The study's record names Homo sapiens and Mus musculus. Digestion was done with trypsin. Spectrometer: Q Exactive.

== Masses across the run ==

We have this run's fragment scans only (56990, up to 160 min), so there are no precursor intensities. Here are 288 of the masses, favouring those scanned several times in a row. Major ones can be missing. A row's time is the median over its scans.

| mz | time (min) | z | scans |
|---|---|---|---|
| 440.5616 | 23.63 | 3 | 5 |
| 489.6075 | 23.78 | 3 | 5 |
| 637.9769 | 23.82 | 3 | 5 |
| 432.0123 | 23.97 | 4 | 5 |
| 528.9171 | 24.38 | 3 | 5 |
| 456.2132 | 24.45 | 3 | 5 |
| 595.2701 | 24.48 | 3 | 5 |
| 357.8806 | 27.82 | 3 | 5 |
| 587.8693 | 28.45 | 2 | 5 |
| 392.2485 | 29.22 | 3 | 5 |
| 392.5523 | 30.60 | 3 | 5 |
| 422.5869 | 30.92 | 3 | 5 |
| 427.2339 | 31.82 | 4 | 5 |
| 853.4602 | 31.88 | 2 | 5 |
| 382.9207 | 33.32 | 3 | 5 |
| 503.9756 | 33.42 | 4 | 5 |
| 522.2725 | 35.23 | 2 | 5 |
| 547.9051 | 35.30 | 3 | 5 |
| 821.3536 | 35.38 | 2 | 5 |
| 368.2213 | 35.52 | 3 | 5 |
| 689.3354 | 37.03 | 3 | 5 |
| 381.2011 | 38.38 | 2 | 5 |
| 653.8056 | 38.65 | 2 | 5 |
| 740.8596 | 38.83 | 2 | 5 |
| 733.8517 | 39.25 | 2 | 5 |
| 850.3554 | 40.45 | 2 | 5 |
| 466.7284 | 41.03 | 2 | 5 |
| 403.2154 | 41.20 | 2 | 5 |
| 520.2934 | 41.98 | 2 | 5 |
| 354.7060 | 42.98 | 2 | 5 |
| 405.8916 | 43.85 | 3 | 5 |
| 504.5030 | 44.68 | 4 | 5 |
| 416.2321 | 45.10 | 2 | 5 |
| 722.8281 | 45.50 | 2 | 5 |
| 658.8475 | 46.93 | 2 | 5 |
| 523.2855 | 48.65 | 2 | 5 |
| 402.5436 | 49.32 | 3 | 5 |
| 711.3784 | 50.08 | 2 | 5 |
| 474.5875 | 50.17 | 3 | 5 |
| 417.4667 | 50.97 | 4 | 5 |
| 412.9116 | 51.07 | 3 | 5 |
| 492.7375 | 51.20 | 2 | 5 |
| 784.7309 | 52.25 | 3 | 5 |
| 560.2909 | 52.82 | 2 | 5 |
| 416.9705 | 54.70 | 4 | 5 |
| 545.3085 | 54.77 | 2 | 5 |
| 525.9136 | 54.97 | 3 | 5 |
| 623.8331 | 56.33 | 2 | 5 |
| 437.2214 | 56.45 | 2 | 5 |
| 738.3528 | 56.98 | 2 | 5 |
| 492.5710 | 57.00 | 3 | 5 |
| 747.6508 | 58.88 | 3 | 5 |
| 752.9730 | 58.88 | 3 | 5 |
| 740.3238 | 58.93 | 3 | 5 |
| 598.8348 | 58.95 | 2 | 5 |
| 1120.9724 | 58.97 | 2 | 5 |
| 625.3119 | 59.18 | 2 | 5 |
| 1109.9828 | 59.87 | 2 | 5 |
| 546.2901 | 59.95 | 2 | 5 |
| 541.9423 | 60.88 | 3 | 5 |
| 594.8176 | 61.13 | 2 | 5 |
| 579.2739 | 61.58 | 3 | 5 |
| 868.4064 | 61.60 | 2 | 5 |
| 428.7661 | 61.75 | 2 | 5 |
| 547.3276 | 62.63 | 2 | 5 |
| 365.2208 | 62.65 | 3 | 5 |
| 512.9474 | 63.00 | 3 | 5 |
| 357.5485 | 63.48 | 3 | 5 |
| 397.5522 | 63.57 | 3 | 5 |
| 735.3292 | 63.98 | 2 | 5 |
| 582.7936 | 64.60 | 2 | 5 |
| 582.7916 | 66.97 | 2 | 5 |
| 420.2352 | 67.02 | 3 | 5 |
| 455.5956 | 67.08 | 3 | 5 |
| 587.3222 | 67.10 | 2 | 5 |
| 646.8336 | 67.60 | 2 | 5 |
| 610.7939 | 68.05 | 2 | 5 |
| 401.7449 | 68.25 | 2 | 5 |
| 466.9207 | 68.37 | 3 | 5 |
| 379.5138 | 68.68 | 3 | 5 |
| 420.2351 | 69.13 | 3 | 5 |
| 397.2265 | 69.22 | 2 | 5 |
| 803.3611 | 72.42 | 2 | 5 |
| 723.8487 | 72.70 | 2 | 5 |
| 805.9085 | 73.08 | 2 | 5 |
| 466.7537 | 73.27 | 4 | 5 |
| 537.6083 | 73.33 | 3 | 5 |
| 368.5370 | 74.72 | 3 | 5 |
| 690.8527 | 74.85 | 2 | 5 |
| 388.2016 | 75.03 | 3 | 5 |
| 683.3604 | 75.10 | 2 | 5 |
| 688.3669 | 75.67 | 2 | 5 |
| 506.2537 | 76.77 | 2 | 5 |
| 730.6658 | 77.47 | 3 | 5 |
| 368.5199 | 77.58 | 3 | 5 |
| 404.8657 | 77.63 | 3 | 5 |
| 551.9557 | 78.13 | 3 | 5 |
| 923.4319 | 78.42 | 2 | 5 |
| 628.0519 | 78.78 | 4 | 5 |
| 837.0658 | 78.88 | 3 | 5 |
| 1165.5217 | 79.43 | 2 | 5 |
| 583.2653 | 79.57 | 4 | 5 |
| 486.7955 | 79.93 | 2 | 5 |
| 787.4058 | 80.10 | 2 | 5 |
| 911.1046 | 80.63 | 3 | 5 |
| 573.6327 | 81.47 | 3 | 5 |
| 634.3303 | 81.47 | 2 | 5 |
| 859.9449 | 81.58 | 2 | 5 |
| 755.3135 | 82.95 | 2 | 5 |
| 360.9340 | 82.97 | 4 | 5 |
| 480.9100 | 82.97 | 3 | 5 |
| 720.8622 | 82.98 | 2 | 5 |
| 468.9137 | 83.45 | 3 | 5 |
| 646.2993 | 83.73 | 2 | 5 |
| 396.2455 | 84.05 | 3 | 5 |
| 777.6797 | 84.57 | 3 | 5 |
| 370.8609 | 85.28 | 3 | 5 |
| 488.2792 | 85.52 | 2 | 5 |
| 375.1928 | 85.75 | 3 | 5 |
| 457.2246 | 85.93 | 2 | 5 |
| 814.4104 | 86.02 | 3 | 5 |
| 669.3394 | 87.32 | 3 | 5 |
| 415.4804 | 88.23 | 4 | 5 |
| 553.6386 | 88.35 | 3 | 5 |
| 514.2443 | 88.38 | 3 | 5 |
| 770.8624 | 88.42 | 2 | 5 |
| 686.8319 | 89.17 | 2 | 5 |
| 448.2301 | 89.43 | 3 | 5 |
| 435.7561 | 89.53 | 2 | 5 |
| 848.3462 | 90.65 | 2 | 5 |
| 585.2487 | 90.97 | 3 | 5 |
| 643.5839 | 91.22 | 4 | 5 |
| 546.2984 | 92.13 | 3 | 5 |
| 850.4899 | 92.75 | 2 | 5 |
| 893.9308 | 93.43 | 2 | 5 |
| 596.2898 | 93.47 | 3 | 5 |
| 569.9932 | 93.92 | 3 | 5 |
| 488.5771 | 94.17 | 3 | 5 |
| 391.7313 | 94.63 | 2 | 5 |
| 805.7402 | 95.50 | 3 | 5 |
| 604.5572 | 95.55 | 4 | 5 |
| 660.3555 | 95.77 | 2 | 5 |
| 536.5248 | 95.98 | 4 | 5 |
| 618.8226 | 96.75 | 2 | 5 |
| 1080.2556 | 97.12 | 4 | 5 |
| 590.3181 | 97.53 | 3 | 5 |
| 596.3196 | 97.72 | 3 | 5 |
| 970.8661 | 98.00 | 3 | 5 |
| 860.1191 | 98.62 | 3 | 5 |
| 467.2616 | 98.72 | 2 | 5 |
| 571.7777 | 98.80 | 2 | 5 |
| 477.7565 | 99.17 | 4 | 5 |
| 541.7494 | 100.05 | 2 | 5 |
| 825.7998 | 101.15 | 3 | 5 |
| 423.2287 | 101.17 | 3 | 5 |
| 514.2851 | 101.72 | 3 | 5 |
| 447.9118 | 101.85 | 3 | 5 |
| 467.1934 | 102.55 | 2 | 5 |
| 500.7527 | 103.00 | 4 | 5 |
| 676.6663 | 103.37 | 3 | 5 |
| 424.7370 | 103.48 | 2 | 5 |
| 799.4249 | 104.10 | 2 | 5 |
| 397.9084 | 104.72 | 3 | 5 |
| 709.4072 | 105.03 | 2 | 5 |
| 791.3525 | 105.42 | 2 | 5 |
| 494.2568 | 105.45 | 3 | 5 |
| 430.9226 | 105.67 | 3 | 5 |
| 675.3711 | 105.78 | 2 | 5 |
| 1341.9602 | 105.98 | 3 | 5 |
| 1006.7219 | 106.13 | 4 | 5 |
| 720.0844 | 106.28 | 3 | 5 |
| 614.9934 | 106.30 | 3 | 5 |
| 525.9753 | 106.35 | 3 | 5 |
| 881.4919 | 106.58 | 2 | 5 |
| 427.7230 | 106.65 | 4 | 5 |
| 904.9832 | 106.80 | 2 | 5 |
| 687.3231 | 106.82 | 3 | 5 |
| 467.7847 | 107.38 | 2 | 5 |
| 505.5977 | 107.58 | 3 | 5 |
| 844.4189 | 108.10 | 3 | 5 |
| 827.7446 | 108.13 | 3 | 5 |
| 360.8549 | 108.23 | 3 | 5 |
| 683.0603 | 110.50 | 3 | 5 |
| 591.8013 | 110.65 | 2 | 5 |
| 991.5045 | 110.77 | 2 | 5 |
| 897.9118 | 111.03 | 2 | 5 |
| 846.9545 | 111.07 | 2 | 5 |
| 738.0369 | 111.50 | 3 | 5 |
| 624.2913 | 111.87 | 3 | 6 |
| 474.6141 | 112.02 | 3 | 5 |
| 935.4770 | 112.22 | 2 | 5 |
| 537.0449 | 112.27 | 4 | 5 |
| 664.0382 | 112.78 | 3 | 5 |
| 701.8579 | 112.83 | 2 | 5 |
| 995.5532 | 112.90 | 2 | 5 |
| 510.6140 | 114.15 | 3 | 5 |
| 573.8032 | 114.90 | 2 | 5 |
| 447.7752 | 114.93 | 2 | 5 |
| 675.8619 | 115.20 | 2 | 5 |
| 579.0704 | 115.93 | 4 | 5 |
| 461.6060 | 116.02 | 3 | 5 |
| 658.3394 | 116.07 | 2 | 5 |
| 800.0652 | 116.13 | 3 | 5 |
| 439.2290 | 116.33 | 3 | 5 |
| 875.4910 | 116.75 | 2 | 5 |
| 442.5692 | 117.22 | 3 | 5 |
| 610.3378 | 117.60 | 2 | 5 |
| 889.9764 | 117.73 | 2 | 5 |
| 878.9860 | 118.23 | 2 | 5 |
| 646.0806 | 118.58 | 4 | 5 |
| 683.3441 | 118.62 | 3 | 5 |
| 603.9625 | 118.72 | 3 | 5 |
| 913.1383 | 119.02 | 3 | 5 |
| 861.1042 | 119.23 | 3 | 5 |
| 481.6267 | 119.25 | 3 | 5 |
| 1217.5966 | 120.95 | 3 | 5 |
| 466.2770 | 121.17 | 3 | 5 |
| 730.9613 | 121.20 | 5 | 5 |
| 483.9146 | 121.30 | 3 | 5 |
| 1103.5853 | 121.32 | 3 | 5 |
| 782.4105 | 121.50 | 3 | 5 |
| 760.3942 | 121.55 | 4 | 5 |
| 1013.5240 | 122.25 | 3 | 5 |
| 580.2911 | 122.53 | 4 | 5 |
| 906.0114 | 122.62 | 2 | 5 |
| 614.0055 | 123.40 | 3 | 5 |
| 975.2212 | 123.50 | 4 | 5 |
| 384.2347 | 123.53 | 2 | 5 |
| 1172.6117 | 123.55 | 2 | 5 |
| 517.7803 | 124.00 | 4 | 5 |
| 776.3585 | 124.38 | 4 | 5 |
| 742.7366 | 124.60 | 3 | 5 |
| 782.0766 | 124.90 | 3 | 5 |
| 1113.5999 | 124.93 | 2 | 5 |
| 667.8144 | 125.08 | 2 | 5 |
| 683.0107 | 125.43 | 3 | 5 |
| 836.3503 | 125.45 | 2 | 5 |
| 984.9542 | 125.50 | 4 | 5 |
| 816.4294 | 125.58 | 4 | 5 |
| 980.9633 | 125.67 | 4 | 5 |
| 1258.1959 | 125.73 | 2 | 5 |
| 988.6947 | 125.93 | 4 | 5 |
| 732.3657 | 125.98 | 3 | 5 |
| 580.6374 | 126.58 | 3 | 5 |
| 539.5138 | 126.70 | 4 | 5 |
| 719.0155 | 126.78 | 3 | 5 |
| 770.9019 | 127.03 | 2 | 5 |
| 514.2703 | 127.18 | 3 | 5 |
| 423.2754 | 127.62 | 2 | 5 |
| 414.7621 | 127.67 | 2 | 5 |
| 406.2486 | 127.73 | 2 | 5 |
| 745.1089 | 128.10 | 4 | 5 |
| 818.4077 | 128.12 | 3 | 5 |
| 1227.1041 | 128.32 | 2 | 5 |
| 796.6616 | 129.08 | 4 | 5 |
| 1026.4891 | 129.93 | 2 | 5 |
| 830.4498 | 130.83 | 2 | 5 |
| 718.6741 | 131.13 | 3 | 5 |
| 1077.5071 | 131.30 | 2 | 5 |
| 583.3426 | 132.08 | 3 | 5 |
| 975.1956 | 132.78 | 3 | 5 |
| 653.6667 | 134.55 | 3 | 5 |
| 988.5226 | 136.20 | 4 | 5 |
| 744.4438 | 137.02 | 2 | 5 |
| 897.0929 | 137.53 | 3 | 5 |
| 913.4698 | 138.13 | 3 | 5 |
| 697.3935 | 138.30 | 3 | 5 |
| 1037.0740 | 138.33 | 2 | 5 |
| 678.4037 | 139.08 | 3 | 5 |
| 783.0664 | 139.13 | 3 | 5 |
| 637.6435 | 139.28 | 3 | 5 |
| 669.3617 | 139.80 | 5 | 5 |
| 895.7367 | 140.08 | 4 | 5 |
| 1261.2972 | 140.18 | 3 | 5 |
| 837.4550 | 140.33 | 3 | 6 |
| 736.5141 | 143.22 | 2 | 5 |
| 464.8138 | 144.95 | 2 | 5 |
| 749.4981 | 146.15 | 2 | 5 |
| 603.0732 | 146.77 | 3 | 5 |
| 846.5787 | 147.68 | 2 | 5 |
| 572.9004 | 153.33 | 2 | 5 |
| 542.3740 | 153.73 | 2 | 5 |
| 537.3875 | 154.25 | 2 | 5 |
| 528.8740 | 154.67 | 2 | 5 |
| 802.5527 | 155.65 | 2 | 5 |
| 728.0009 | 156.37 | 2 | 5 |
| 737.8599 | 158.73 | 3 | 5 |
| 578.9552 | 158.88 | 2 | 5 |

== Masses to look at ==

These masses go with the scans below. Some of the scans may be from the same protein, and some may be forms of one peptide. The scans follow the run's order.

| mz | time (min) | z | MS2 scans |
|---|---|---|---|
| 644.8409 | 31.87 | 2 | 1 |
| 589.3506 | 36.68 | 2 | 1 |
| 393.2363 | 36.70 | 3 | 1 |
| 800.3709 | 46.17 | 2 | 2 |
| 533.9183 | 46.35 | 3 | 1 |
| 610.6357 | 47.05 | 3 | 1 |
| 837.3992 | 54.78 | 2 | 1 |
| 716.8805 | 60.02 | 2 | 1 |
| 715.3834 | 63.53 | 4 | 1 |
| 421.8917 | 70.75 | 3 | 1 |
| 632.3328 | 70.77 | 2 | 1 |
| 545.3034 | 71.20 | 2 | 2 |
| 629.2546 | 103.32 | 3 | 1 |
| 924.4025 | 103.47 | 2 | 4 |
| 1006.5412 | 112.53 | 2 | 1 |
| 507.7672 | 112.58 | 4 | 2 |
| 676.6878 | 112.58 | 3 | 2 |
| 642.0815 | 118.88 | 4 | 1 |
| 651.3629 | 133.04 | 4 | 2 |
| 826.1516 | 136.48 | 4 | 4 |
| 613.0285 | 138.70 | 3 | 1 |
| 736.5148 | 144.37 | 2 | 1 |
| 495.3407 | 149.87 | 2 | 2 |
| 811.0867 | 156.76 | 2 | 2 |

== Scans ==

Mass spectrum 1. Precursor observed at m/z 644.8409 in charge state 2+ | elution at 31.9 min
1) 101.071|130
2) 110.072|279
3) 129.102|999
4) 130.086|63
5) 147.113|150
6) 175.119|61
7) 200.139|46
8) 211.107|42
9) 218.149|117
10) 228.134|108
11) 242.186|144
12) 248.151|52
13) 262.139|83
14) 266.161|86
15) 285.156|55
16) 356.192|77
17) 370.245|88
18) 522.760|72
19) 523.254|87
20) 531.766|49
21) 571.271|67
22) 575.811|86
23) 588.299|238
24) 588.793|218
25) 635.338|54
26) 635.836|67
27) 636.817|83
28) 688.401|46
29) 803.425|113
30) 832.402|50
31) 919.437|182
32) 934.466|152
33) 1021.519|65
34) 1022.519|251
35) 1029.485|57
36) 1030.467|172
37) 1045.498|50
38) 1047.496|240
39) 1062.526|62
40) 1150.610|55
First choice: IKQSAEQLEDK
How sure: near certain
Also possible: none close
What each peak is:
m/z 101.071: Q immonium
m/z 129.102: y1-H2O
m/z 130.086: y1-NH3
m/z 147.113: y1
m/z 242.186: b2
m/z 262.139: y2
m/z 370.245: b3
m/z 588.299: y10++
m/z 635.836: p-H2O++
m/z 832.402: y7
m/z 919.437: y8
m/z 1029.485: y9-H2O
m/z 1030.467: y9-NH3
m/z 1047.496: y9
Probable second peptide in the scan: LNQMDQDKVAK, charge 2, m/z 645.33; its peaks: y2 218.149, b2 228.134, b3 356.192, y6 688.401, y7 803.425, y8 934.466, y9 1062.526

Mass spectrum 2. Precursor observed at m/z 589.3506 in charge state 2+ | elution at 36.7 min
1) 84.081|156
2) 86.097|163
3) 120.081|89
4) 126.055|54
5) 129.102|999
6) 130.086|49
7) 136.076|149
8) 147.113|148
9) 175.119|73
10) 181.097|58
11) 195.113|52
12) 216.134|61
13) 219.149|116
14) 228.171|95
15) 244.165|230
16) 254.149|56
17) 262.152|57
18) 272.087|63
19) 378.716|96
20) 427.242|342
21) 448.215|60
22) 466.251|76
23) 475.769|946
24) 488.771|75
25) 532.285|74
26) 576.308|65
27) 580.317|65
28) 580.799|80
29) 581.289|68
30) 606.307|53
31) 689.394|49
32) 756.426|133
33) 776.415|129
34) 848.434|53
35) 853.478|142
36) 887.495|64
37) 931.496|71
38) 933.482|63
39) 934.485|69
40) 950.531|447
First choice: VKPPPQISPSK
How sure: very likely
Also possible: none close
What each peak is:
m/z 84.081: K-NH3 immonium
m/z 86.097: L/I immonium
m/z 129.102: y1-H2O
m/z 130.086: y1-NH3
m/z 147.113: y1
m/z 195.113: int(PP)
m/z 216.134: y2-H2O
m/z 228.171: b2
m/z 378.716: y7++
m/z 427.242: y8++
m/z 475.769: y9++
m/z 756.426: y7
m/z 853.478: y8
m/z 950.531: y9
Probable second peptide in the scan: FVNQLKGESR, charge 2, m/z 589.32; its peaks: y1 175.119, y2 262.152, y4 448.215, y5 576.308, y6 689.394, y8 931.496

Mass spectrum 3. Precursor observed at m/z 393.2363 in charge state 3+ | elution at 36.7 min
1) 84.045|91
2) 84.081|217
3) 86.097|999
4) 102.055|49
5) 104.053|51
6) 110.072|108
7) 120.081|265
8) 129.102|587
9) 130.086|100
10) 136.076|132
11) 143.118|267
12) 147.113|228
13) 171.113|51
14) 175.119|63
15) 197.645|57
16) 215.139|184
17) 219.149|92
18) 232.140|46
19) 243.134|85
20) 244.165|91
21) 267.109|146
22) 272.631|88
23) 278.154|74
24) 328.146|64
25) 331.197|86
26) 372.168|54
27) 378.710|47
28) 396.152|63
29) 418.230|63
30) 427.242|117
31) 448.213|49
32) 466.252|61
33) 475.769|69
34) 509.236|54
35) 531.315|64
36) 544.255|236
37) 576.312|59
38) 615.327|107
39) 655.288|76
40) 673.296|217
The same neutral mass as scan 2, in a different charge state and at about the same time. The peaks in common include that scan's y1, y8++ and y9++.
First choice: VKPPPQISPSK
How sure: near certain
Also possible: none close
What each peak is:
m/z 84.045: Q-NH3 immonium
m/z 84.081: K-NH3 immonium
m/z 86.097: L/I immonium
m/z 129.102: y1-H2O
m/z 130.086: y1-NH3
m/z 147.113: y1
m/z 331.197: y3
m/z 418.230: y4
m/z 427.242: y8++
m/z 475.769: y9++
m/z 531.315: y5

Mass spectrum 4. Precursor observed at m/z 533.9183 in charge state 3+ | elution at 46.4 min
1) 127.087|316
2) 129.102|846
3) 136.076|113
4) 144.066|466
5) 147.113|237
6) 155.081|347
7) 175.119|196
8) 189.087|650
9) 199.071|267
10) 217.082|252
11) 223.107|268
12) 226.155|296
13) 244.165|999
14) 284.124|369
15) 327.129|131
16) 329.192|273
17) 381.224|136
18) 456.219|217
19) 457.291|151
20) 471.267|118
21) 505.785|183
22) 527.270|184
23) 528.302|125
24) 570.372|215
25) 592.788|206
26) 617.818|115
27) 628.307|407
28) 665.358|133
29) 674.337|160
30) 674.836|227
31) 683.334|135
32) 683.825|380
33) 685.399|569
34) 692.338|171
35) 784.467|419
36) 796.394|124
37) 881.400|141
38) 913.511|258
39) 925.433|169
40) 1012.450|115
First choice: DTQAMKEMHFHPK
How sure: near certain
Also possible: none close
What each peak is:
m/z 129.102: y1-H2O
m/z 147.113: y1
m/z 189.087: a2
m/z 199.071: b2-H2O
m/z 217.082: b2
m/z 226.155: y2-H2O
m/z 244.165: y2
m/z 327.129: b3-H2O
m/z 381.224: y3
m/z 527.270: y8++
m/z 592.788: y9++
m/z 628.307: y10++
m/z 665.358: y5
m/z 683.334: y11-H2O++
m/z 683.825: y11-NH3++
m/z 692.338: y11++
m/z 796.394: y6
m/z 925.433: y7

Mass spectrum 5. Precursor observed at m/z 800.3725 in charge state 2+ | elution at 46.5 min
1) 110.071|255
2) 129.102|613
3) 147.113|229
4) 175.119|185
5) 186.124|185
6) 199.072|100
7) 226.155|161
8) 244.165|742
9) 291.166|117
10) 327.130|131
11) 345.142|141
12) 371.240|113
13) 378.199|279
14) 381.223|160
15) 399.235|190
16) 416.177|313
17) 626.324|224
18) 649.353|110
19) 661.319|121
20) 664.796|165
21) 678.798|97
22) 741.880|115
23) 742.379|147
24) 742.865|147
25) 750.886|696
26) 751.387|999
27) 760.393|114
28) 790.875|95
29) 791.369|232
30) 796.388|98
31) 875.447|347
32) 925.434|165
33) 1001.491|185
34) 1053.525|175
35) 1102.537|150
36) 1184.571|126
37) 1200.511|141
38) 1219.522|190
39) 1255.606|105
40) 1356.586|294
Same neutral mass as scan 4, in a different charge state and at about the same time. Recurring here: that scan's y1, y2, y3, y6 and y7.
First choice: DTQAMKEMHFHPK
How sure: near certain
Also possible: none close
What each peak is:
m/z 110.071: H immonium
m/z 129.102: y1-H2O
m/z 147.113: y1
m/z 199.072: b2-H2O
m/z 226.155: y2-H2O
m/z 244.165: y2
m/z 327.130: b3-H2O
m/z 345.142: b3
m/z 381.223: y3
m/z 416.177: b4
m/z 678.798: b11++
m/z 742.865: y12++
m/z 791.369: p-H2O++
m/z 796.388: y6
m/z 925.434: y7
m/z 1053.525: y8
m/z 1184.571: y9
m/z 1219.522: b10
m/z 1255.606: y10
m/z 1356.586: b11

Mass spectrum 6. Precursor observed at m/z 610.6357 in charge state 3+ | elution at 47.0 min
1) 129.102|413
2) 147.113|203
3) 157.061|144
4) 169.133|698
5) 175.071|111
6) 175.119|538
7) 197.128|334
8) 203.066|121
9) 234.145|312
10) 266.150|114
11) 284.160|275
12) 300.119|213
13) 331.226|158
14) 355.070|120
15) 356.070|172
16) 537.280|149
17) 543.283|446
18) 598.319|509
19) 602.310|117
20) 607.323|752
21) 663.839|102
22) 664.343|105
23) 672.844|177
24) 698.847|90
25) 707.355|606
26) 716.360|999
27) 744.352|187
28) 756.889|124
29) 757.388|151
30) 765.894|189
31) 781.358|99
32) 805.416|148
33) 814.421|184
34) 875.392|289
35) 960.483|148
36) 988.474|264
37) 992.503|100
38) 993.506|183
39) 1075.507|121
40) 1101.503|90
First choice: SDPVSMPGSSRPVSDRR
How sure: near certain
Also possible: none close
What each peak is:
m/z 169.133: int(PV-CO)
m/z 175.071: a2
m/z 175.119: y1
m/z 197.128: int(PV)
m/z 203.066: b2
m/z 266.150: int(PVS-H2O)
m/z 284.160: int(PVS)
m/z 300.119: b3
m/z 543.283: y15+++
m/z 598.319: y11-H2O++
m/z 607.323: y11++
m/z 663.839: y12-H2O++
m/z 664.343: y12-H2O++ 13C
m/z 672.844: y12++
m/z 707.355: y13-H2O++
m/z 716.360: y13++
m/z 756.889: y14-H2O++
m/z 757.388: y14-NH3++
m/z 765.894: y14++
m/z 805.416: y15-H2O++
m/z 814.421: y15++
m/z 1101.503: b11

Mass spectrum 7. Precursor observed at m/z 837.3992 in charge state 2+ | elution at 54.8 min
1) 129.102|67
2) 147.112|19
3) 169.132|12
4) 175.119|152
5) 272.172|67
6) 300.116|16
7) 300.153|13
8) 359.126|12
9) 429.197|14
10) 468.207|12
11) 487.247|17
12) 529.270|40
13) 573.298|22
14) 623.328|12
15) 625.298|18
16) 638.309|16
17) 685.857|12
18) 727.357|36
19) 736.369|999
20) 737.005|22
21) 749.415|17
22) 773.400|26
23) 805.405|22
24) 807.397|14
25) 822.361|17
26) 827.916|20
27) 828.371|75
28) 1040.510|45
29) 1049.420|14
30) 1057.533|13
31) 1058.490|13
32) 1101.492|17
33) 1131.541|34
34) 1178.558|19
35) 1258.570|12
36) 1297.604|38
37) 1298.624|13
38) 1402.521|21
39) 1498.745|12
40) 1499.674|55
Relative to scan 6, the neutral mass is about 156.10 Da lighter. Recurring here: scan 6's b3, b11 and y1. Moved by the same mass, divided by the ion's charge: scan 6's y11++ to 529.270 (y10++ here), y13++ to 638.309 (y12++ here), y15++ to 736.369 (y14++ here).
First choice: SDPVSMPGSSRPVSDR
How sure: very likely
Also possible: none close
What each peak is:
m/z 175.119: y1
m/z 300.116: b3
m/z 468.207: b5-H2O
m/z 529.270: y10++
m/z 573.298: y5
m/z 638.309: y12++
m/z 727.357: y14-H2O++
m/z 736.369: y14++
m/z 1040.510: y10-NH3
m/z 1057.533: y10
m/z 1101.492: b11
m/z 1258.570: y12-NH3
m/z 1297.604: b13
m/z 1499.674: b15

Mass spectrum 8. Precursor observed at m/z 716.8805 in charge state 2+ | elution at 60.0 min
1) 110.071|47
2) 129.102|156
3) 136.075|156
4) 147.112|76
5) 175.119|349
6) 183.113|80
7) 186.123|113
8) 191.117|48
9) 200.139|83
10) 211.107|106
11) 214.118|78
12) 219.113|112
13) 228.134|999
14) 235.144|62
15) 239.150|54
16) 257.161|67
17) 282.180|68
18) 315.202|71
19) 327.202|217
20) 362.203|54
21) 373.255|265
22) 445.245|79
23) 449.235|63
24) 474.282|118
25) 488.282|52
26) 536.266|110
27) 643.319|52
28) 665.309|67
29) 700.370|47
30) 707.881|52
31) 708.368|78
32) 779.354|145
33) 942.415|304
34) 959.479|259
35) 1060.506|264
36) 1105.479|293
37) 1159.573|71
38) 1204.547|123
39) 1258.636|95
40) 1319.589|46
First choice: AFVRPSGTEDVVR
How sure: near certain
Also possible: none close
What each peak is:
m/z 175.119: y1
m/z 191.117: a2
m/z 219.113: b2
m/z 257.161: y2-NH3
m/z 373.255: y3
m/z 474.282: b4
m/z 488.282: y4
m/z 707.881: p-H2O++
m/z 708.368: p-NH3++
m/z 959.479: y9
m/z 1060.506: b10
m/z 1159.573: b11
m/z 1258.636: b12
Probable second peptide in the scan: INVYYNESSSQK, charge 2, m/z 716.34; its peaks: y1 147.112, b2 228.134, b3 327.202, y3 362.203, y4 449.235, y5 536.266, y6 665.309, y7 779.354, y8 942.415, y9 1105.479, y10 1204.547

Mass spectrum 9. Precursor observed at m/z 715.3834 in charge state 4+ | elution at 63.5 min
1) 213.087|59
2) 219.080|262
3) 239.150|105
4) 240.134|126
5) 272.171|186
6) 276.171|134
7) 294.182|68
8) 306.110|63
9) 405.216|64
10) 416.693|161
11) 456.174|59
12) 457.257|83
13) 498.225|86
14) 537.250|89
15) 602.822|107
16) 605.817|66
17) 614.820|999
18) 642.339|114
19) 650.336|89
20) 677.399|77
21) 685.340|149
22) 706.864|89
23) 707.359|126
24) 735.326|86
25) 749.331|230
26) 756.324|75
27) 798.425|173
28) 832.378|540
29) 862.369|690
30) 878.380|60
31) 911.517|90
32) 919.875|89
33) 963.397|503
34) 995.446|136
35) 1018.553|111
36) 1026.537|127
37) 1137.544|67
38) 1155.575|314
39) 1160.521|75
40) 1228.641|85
First choice: QKPVSKPGPNKVTSSITIYPSDSSSPR at M+1
How sure: toss-up
Also possible: none close
What each peak is:
m/z 239.150: b2-H2O
m/z 240.134: b2-NH3
m/z 272.171: y2
m/z 416.693: y8++
m/z 498.225: y9++
m/z 735.326: y7
m/z 832.378: y8
m/z 995.446: y9

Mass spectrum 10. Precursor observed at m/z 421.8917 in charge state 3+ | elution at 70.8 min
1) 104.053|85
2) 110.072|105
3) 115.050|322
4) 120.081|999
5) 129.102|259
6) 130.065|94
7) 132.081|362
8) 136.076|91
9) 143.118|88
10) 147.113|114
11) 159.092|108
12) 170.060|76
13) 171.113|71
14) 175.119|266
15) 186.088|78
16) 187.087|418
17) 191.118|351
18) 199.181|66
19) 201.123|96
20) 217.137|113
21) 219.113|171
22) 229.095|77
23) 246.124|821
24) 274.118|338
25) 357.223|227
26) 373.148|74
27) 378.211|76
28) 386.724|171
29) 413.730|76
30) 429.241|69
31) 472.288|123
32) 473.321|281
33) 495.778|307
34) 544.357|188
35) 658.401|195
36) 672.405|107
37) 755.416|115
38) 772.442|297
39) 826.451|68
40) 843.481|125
First choice: SWFANNAGLKR
How sure: near certain
Also possible: none close
What each peak is:
m/z 120.081: F immonium
m/z 143.118: int(GL-CO)
m/z 159.092: W immonium
m/z 171.113: int(GL)
m/z 175.119: y1
m/z 186.088: int(AN)
m/z 191.118: int(FA-CO)
m/z 219.113: int(FA)
m/z 229.095: int(NN)
m/z 246.124: a2
m/z 274.118: b2
m/z 378.211: y7-NH3++
m/z 386.724: y7++
m/z 413.730: y8-NH3++
m/z 473.321: y4
m/z 495.778: y9++
m/z 544.357: y5
m/z 658.401: y6
m/z 755.416: y7-NH3
m/z 772.442: y7
m/z 826.451: y8-NH3
m/z 843.481: y8

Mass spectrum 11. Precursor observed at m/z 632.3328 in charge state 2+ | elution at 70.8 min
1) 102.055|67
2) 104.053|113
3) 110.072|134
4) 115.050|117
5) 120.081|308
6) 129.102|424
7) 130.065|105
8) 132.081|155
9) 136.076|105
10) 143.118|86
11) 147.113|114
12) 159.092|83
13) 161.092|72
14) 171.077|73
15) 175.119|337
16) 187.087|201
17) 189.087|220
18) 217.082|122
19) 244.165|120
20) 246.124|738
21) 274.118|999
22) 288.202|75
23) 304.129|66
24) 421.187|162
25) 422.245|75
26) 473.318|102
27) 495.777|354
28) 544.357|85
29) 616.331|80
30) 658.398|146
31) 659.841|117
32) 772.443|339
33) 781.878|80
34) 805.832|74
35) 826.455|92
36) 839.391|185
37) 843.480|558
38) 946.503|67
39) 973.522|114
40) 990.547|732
The same neutral mass as scan 10, at another charge and at about the same time. The peaks in common include that scan's b2, y1, y4, y5, y6, y7, y8 and y9++.
First choice: SWFANNAGLKR
How sure: near certain
Also possible: none close
What each peak is:
m/z 120.081: F immonium
m/z 159.092: W immonium
m/z 175.119: y1
m/z 246.124: a2
m/z 274.118: b2
m/z 421.187: b3
m/z 422.245: y8++
m/z 473.318: y4
m/z 495.777: y9++
m/z 544.357: y5
m/z 658.398: y6
m/z 772.443: y7
m/z 826.455: y8-NH3
m/z 843.480: y8
m/z 973.522: y9-NH3
m/z 990.547: y9

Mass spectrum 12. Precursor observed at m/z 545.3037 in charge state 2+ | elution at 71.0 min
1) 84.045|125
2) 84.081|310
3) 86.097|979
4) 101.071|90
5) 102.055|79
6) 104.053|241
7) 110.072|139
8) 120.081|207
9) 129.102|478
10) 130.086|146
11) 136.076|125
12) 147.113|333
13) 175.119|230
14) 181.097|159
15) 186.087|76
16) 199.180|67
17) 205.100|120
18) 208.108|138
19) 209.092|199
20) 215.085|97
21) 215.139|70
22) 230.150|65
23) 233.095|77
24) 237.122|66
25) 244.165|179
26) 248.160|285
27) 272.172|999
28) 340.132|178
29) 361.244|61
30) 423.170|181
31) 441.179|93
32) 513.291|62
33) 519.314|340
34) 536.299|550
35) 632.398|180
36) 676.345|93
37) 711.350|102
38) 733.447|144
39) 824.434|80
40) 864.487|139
First choice: QPMTLGTITK
How sure: near certain
Also possible: none close
What each peak is:
m/z 84.045: Q-NH3 immonium
m/z 84.081: K-NH3 immonium
m/z 86.097: L/I immonium
m/z 101.071: a1
m/z 104.053: M immonium
m/z 129.102: y1-H2O
m/z 130.086: y1-NH3
m/z 147.113: y1
m/z 205.100: int(MT-CO)
m/z 208.108: b2-H2O
m/z 209.092: b2-NH3
m/z 215.085: int(MT-H2O)
m/z 215.139: int(TL)
m/z 230.150: y2-H2O
m/z 233.095: int(MT)
m/z 248.160: y2
m/z 340.132: b3-NH3
m/z 361.244: y3
m/z 441.179: b4-NH3
m/z 519.314: y5
m/z 536.299: p-H2O++
m/z 632.398: y6
m/z 711.350: b7-H2O
m/z 733.447: y7
m/z 824.434: b8-H2O
m/z 864.487: y8

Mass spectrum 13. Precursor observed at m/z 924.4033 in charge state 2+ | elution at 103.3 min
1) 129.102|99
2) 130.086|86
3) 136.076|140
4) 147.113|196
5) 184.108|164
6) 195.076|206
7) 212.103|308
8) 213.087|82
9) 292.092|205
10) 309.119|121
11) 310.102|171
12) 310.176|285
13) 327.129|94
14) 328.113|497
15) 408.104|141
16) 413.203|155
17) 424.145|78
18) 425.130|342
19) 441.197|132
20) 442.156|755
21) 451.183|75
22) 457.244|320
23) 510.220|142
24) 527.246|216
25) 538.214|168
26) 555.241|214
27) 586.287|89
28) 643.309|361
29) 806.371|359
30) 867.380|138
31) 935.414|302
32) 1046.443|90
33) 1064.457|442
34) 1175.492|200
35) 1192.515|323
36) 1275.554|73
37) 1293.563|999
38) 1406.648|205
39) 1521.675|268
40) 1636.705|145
First choice: NPDDITQEEYGEFYK
How sure: near certain
Also possible: none close
What each peak is:
m/z 129.102: y1-H2O
m/z 130.086: y1-NH3
m/z 136.076: Y immonium
m/z 147.113: y1
m/z 184.108: a2
m/z 195.076: b2-NH3
m/z 212.103: b2
m/z 213.087: int(PD)
m/z 309.119: b3-H2O
m/z 310.102: b3-NH3
m/z 310.176: y2
m/z 327.129: b3
m/z 328.113: int(PDD)
m/z 424.145: b4-H2O
m/z 425.130: b4-NH3
m/z 441.197: int(PDDI)
m/z 442.156: b4
m/z 457.244: y3
m/z 527.246: a5
m/z 538.214: b5-NH3
m/z 555.241: b5
m/z 586.287: y4
m/z 643.309: y5
m/z 806.371: y6
m/z 867.380: y14++
m/z 935.414: y7
m/z 1046.443: y8-H2O
m/z 1064.457: y8
m/z 1175.492: y9-NH3
m/z 1192.515: y9
m/z 1275.554: y10-H2O
m/z 1293.563: y10
m/z 1406.648: y11
m/z 1521.675: y12
m/z 1636.705: y13

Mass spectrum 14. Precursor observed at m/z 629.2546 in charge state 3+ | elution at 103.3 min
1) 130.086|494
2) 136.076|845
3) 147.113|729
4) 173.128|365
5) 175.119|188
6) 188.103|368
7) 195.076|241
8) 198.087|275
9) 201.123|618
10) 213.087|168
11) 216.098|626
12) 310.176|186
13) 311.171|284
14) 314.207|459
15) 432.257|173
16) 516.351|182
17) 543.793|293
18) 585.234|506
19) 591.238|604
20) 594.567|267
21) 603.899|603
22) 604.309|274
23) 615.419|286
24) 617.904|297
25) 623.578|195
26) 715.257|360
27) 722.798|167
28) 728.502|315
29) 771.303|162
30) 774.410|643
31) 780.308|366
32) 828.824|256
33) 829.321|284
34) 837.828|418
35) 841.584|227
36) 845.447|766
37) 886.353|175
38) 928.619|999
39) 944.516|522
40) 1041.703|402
First choice: NPDDITQEEYGEFYK and a potassium ion in place of a proton (+37.956 Da), position not fixed by the fragments
How sure: toss-up
Also possible: none close
What each peak is:
m/z 130.086: y1-NH3
m/z 136.076: Y immonium
m/z 147.113: y1
m/z 195.076: b2-NH3
m/z 310.176: y2
m/z 591.238: y14+++
m/z 623.578: p-NH3+++
m/z 722.798: y11++
m/z 771.303: y12-H2O++
m/z 780.308: y12++
m/z 828.824: y13-H2O++
m/z 829.321: y13-NH3++
m/z 837.828: y13++
m/z 886.353: y14++

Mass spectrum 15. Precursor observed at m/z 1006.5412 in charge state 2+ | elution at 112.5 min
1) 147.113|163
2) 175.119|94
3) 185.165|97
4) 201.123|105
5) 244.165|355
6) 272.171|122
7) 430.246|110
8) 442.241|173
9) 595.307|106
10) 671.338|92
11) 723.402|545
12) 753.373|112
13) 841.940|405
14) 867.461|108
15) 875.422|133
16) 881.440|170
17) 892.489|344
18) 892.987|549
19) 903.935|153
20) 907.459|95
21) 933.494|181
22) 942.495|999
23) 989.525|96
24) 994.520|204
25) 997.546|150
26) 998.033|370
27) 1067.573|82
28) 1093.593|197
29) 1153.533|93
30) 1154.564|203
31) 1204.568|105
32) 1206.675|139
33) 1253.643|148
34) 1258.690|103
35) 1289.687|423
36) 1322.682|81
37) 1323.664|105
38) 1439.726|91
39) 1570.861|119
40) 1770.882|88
First choice: VEGRPGASLPPLDLQALEK, carrying a sodium ion in place of a proton (+21.982 Da) at an undetermined site
How sure: toss-up
Also possible: none close
What each peak is:
m/z 147.113: y1
m/z 201.123: a2
m/z 442.241: b4
m/z 723.402: y6
m/z 867.461: b9
m/z 892.489: y17++
m/z 892.987: y17++ 13C
m/z 933.494: b18++
m/z 997.546: p-H2O++
m/z 998.033: p-NH3++
m/z 1289.687: b13
m/z 1570.861: y15

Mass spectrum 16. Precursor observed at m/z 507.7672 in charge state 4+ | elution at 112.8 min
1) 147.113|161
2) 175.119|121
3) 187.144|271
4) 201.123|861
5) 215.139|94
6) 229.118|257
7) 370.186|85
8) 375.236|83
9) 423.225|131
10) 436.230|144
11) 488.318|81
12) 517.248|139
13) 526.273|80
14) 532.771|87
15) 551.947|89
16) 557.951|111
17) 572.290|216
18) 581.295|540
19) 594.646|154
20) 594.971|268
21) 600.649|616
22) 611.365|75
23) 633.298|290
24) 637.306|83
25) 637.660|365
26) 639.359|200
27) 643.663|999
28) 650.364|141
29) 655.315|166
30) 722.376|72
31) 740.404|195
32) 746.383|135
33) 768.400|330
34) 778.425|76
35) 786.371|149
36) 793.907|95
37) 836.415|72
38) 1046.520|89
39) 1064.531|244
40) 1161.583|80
First choice: VEGRPGASLPPLDLQALEK, carrying a calcium ion in place of two protons (+37.947 Da) at an undetermined site
How sure: toss-up
Also possible: none close
What each peak is:
m/z 147.113: y1
m/z 201.123: a2
m/z 229.118: b2
m/z 532.771: y9++
m/z 572.290: y10-H2O++
m/z 581.295: y10++
m/z 600.649: y17+++
m/z 643.663: y18+++
m/z 655.315: b13-H2O++
m/z 793.907: y15++
m/z 1046.520: y9-H2O
m/z 1064.531: y9
m/z 1161.583: y10

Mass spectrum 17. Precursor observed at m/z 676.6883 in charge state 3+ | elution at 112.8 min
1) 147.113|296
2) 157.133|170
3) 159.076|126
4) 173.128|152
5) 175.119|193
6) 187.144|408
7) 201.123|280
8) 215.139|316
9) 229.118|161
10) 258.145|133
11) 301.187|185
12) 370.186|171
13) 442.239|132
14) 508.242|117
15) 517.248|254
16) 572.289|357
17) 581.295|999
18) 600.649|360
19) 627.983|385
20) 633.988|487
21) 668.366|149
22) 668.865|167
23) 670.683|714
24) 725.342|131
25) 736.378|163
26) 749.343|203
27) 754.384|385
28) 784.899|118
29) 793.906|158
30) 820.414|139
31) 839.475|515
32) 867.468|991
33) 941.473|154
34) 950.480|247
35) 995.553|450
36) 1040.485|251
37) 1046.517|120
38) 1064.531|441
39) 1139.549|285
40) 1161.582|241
First choice: VEGRPGASLPPLDLQALEK with a potassium ion in place of a proton (+37.956 Da); the site is not settled
How sure: toss-up
Also possible: none close
What each peak is:
m/z 147.113: y1
m/z 159.076: int(AS)
m/z 201.123: a2
m/z 229.118: b2
m/z 258.145: a3
m/z 442.239: b4
m/z 572.289: y10-H2O++
m/z 581.295: y10++
m/z 600.649: y17+++
m/z 670.683: p-H2O+++
m/z 736.378: b8-H2O
m/z 754.384: b8
m/z 784.899: b15++
m/z 793.906: y15++
m/z 820.414: b16++
m/z 839.475: a9
m/z 867.468: b9
m/z 941.473: b18++
m/z 1046.517: y9-H2O
m/z 1064.531: y9
m/z 1161.582: y10

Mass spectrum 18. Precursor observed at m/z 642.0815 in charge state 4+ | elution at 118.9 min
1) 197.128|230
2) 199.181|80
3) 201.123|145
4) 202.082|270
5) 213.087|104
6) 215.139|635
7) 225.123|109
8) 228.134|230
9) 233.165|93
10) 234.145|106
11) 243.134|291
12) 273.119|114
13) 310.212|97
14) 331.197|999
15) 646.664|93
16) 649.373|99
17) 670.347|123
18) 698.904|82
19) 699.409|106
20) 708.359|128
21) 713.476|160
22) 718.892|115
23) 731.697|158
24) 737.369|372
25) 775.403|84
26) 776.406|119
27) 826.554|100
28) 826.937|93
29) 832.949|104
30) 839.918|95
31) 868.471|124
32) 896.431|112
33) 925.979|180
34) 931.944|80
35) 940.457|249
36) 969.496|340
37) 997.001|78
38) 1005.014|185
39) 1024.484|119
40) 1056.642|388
First choice: ELISNASDALDKIRYESLTDPSK
How sure: near certain
Also possible: none close
What each peak is:
m/z 201.123: int(IS)
m/z 202.082: int(SN)
m/z 213.087: int(DP)
m/z 215.139: a2
m/z 225.123: b2-H2O
m/z 234.145: y2
m/z 243.134: b2
m/z 273.119: int(SNA)
m/z 331.197: y3
m/z 646.664: y17+++
m/z 670.347: y18+++
m/z 708.359: y19+++
m/z 718.892: y12++
m/z 737.369: y20+++
m/z 776.406: y13++
m/z 832.949: y14++
m/z 868.471: y15++
m/z 925.979: y16++
m/z 969.496: y17++
m/z 1005.014: y18++

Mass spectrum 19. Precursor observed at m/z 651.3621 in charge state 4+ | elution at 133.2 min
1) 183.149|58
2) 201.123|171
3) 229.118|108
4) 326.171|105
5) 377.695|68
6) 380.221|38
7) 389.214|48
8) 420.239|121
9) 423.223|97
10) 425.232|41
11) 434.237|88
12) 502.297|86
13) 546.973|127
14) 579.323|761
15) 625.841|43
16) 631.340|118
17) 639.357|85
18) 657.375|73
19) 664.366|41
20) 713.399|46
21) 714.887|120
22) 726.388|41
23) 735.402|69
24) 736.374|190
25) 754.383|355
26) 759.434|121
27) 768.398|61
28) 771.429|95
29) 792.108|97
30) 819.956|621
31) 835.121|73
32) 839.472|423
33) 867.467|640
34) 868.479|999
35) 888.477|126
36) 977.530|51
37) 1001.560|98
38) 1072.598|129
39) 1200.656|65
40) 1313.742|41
First choice: VEGRPGASLPPLDLQALEKELVDR
How sure: near certain
Also possible: none close
What each peak is:
m/z 201.123: a2
m/z 229.118: b2
m/z 326.171: int(PLD)
m/z 377.695: b8++
m/z 380.221: y6++
m/z 389.214: y3
m/z 423.223: int(PPLD)
m/z 425.232: b9-H2O++
m/z 434.237: b9++
m/z 502.297: y4
m/z 546.973: y14+++
m/z 579.323: y15+++
m/z 631.340: y5
m/z 657.375: y11++
m/z 664.366: int(PPLDLQ)
m/z 714.887: y12++
m/z 726.388: a8
m/z 736.374: b8-H2O
m/z 754.383: b8
m/z 759.434: y6
m/z 771.429: y13++
m/z 792.108: y22+++
m/z 819.956: y14++
m/z 835.121: y23+++
m/z 839.472: a9
m/z 867.467: b9
m/z 868.479: y15++
m/z 888.477: y7
m/z 1001.560: y8
m/z 1072.598: y9
m/z 1200.656: y10
m/z 1313.742: y11

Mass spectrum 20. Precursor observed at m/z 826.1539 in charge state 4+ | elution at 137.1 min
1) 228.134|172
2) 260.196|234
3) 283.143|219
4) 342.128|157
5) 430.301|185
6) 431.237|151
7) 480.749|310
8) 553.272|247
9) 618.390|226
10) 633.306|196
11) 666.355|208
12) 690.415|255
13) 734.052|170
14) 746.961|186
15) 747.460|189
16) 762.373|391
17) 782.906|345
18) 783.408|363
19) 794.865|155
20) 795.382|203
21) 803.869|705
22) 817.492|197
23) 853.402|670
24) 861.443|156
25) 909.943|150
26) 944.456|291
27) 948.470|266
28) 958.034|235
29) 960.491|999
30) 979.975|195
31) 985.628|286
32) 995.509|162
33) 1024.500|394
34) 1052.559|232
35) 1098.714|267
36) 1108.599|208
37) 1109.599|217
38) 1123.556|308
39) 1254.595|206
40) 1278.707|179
First choice: ELVDRHGEEVTPEDVLSAAMYPDVFAHFK
How sure: very likely
Also possible: none close
What each peak is:
m/z 342.128: int(PED)
m/z 431.237: y3
m/z 480.749: y8++
m/z 553.272: y9-H2O++
m/z 633.306: b11++
m/z 794.865: b14-H2O++
m/z 803.869: b14++
m/z 853.402: b15++
m/z 909.943: b16++
m/z 944.456: b17-H2O++
m/z 960.491: y8
m/z 979.975: b18-H2O++
m/z 1024.500: b19++
m/z 1123.556: y9
m/z 1254.595: y10
Probable second peptide in the scan: SALSGHLETVILGLLK, charge 2, m/z 825.99; its peaks: y2 260.196, y4 430.301, b7 666.355, y9 985.628, b10 995.509, y10 1098.714, b11 1108.599, b13 1278.707

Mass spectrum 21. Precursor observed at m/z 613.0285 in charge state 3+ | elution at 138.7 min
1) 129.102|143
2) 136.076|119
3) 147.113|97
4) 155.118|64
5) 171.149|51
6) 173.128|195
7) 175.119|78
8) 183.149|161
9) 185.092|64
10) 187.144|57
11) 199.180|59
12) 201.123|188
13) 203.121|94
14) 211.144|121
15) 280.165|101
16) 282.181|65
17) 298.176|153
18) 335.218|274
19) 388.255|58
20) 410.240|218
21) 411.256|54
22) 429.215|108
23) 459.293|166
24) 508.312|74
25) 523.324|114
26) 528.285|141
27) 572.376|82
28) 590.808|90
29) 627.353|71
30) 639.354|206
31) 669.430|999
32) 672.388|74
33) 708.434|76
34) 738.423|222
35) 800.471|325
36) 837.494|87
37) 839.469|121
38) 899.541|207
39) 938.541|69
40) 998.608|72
First choice: LSPLPSLMVVMPLAQIK
How sure: near certain
Also possible: none close
What each peak is:
m/z 129.102: y1-H2O
m/z 147.113: y1
m/z 173.128: a2
m/z 183.149: int(PL-CO)
m/z 185.092: int(SP)
m/z 201.123: b2
m/z 211.144: int(PL)
m/z 280.165: b3-H2O
m/z 282.181: int(PLA)
m/z 298.176: b3
m/z 335.218: y6++
m/z 388.255: y3
m/z 410.240: int(PLAQ)
m/z 411.256: b4
m/z 429.215: int(PSLM)
m/z 459.293: y4
m/z 508.312: b5
m/z 523.324: int(PLAQI)
m/z 528.285: int(PSLMV)
m/z 572.376: y5
m/z 627.353: int(PSLMVV)
m/z 639.354: int(PLPSLM)
m/z 669.430: y6
m/z 708.434: b7
m/z 800.471: y7
m/z 839.469: b8
m/z 899.541: y8
m/z 938.541: b9
m/z 998.608: y9

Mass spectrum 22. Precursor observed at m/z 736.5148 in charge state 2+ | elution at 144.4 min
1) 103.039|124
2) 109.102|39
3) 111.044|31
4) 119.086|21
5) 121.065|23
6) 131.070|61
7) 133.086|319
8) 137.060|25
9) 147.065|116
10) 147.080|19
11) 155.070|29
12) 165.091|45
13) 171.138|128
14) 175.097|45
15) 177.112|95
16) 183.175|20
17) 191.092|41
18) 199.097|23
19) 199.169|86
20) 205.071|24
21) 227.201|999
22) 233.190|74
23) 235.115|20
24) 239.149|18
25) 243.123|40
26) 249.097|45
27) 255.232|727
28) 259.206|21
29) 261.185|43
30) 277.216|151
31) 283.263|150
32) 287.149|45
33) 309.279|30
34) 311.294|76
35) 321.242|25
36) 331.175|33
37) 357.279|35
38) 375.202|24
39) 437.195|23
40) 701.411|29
First choice: no confident match

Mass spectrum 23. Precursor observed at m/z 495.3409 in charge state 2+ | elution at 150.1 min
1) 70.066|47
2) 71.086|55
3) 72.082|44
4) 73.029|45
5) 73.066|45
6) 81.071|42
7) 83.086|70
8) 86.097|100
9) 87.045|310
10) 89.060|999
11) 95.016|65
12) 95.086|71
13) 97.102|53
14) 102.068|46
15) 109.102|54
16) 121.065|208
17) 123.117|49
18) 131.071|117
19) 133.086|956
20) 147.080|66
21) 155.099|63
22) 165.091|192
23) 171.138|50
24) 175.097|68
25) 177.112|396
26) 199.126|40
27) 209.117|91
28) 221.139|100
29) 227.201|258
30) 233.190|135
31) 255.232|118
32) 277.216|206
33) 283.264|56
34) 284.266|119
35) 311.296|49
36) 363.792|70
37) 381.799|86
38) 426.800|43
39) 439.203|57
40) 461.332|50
First choice: no peptide assigned

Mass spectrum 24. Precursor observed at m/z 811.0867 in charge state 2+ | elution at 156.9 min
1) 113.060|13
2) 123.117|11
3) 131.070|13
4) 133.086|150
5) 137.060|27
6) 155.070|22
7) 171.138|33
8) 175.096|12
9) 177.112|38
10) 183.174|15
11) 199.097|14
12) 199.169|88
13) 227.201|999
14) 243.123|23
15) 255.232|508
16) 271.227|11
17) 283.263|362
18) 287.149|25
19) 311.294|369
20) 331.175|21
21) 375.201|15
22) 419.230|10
First choice: no peptide assigned

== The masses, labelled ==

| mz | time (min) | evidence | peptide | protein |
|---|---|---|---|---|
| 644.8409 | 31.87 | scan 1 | IKQSAEQLEDK | PGM3 |
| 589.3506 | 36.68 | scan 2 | VKPPPQISPSK | BCAS3 |
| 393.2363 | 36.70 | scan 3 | VKPPPQISPSK | BCAS3 |
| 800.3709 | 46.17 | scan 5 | DTQAMKEMHFHPK | PC |
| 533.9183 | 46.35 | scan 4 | DTQAMKEMHFHPK | PC |
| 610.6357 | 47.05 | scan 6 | SDPVSMPGSSRPVSDRR | BCAS3 |
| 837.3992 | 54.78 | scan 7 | SDPVSMPGSSRPVSDR | BCAS3 |
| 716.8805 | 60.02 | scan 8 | AFVRPSGTEDVVR | PGM3 |
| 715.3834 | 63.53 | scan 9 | QKPVSKPGPNKVTSSITIYPSDSSSPR at M+1 (uncertain) | LUZP1, if the peptide is right |
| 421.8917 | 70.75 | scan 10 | SWFANNAGLKR | BCAS3 |
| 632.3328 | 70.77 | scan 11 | SWFANNAGLKR | BCAS3 |
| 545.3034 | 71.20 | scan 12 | QPMTLGTITK | BCAS3 |
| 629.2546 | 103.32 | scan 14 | NPDDITQEEYGEFYK with a potassium ion in place of a proton (+37.956 Da); the site is not settled (only a guess) | HSP90AB1, if the peptide is right |
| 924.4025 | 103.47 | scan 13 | NPDDITQEEYGEFYK | HSP90AB1 |
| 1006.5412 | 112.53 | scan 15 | VEGRPGASLPPLDLQALEK with a sodium ion in place of a proton (+21.982 Da) (unlocalised) (only a guess) | PC, if the peptide is right |
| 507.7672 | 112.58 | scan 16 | VEGRPGASLPPLDLQALEK, carrying a calcium ion in place of two protons (+37.947 Da) at an undetermined site (only a guess) | PC, if the peptide is right |
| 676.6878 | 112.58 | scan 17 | VEGRPGASLPPLDLQALEK plus a potassium ion in place of a proton (+37.956 Da), site not determined (only a guess) | PC, if the peptide is right |
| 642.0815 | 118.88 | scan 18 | ELISNASDALDKIRYESLTDPSK | HSP90AB1 (or a close relative) |
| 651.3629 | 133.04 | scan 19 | VEGRPGASLPPLDLQALEKELVDR | PC |
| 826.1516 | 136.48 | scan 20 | ELVDRHGEEVTPEDVLSAAMYPDVFAHFK | PC |
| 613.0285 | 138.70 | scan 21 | LSPLPSLMVVMPLAQIK | BCAS3 |
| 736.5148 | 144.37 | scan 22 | unassigned | - |
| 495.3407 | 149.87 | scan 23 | unassigned | - |
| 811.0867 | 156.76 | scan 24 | unassigned | - |

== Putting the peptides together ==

- Scans 1 and 8: 2 peptides of Phosphoacetylglucosamine mutase (PGM3, O95394). These scans cover residues 387-397 and 493-505 of its 542 residues.
- Scans 2, 3, 6, 7, 10, 11, 12 and 21: 6 peptides of BCAS3 microtubule associated cell migration factor (BCAS3, Q9H6U6). These scans cover residues 517-543, 563-573, 590-600 and 797-813 of its 928 residues.
- Scans 4, 5, 19 and 20: 3 peptides of Pyruvate carboxylase, mitochondrial (PC, P11498). These scans cover residues 974-1021 and 1091-1103 of its 1178 residues. Scans 15, 16 and 17 may belong here too.
- Scans 13 and 18: 2 peptides of Heat shock protein HSP 90-beta (HSP90AB1, P08238). These scans cover residues 42-64 and 292-306 of its 724 residues. 1 of the peptides could also come from a close relative. Scan 14 may belong here too.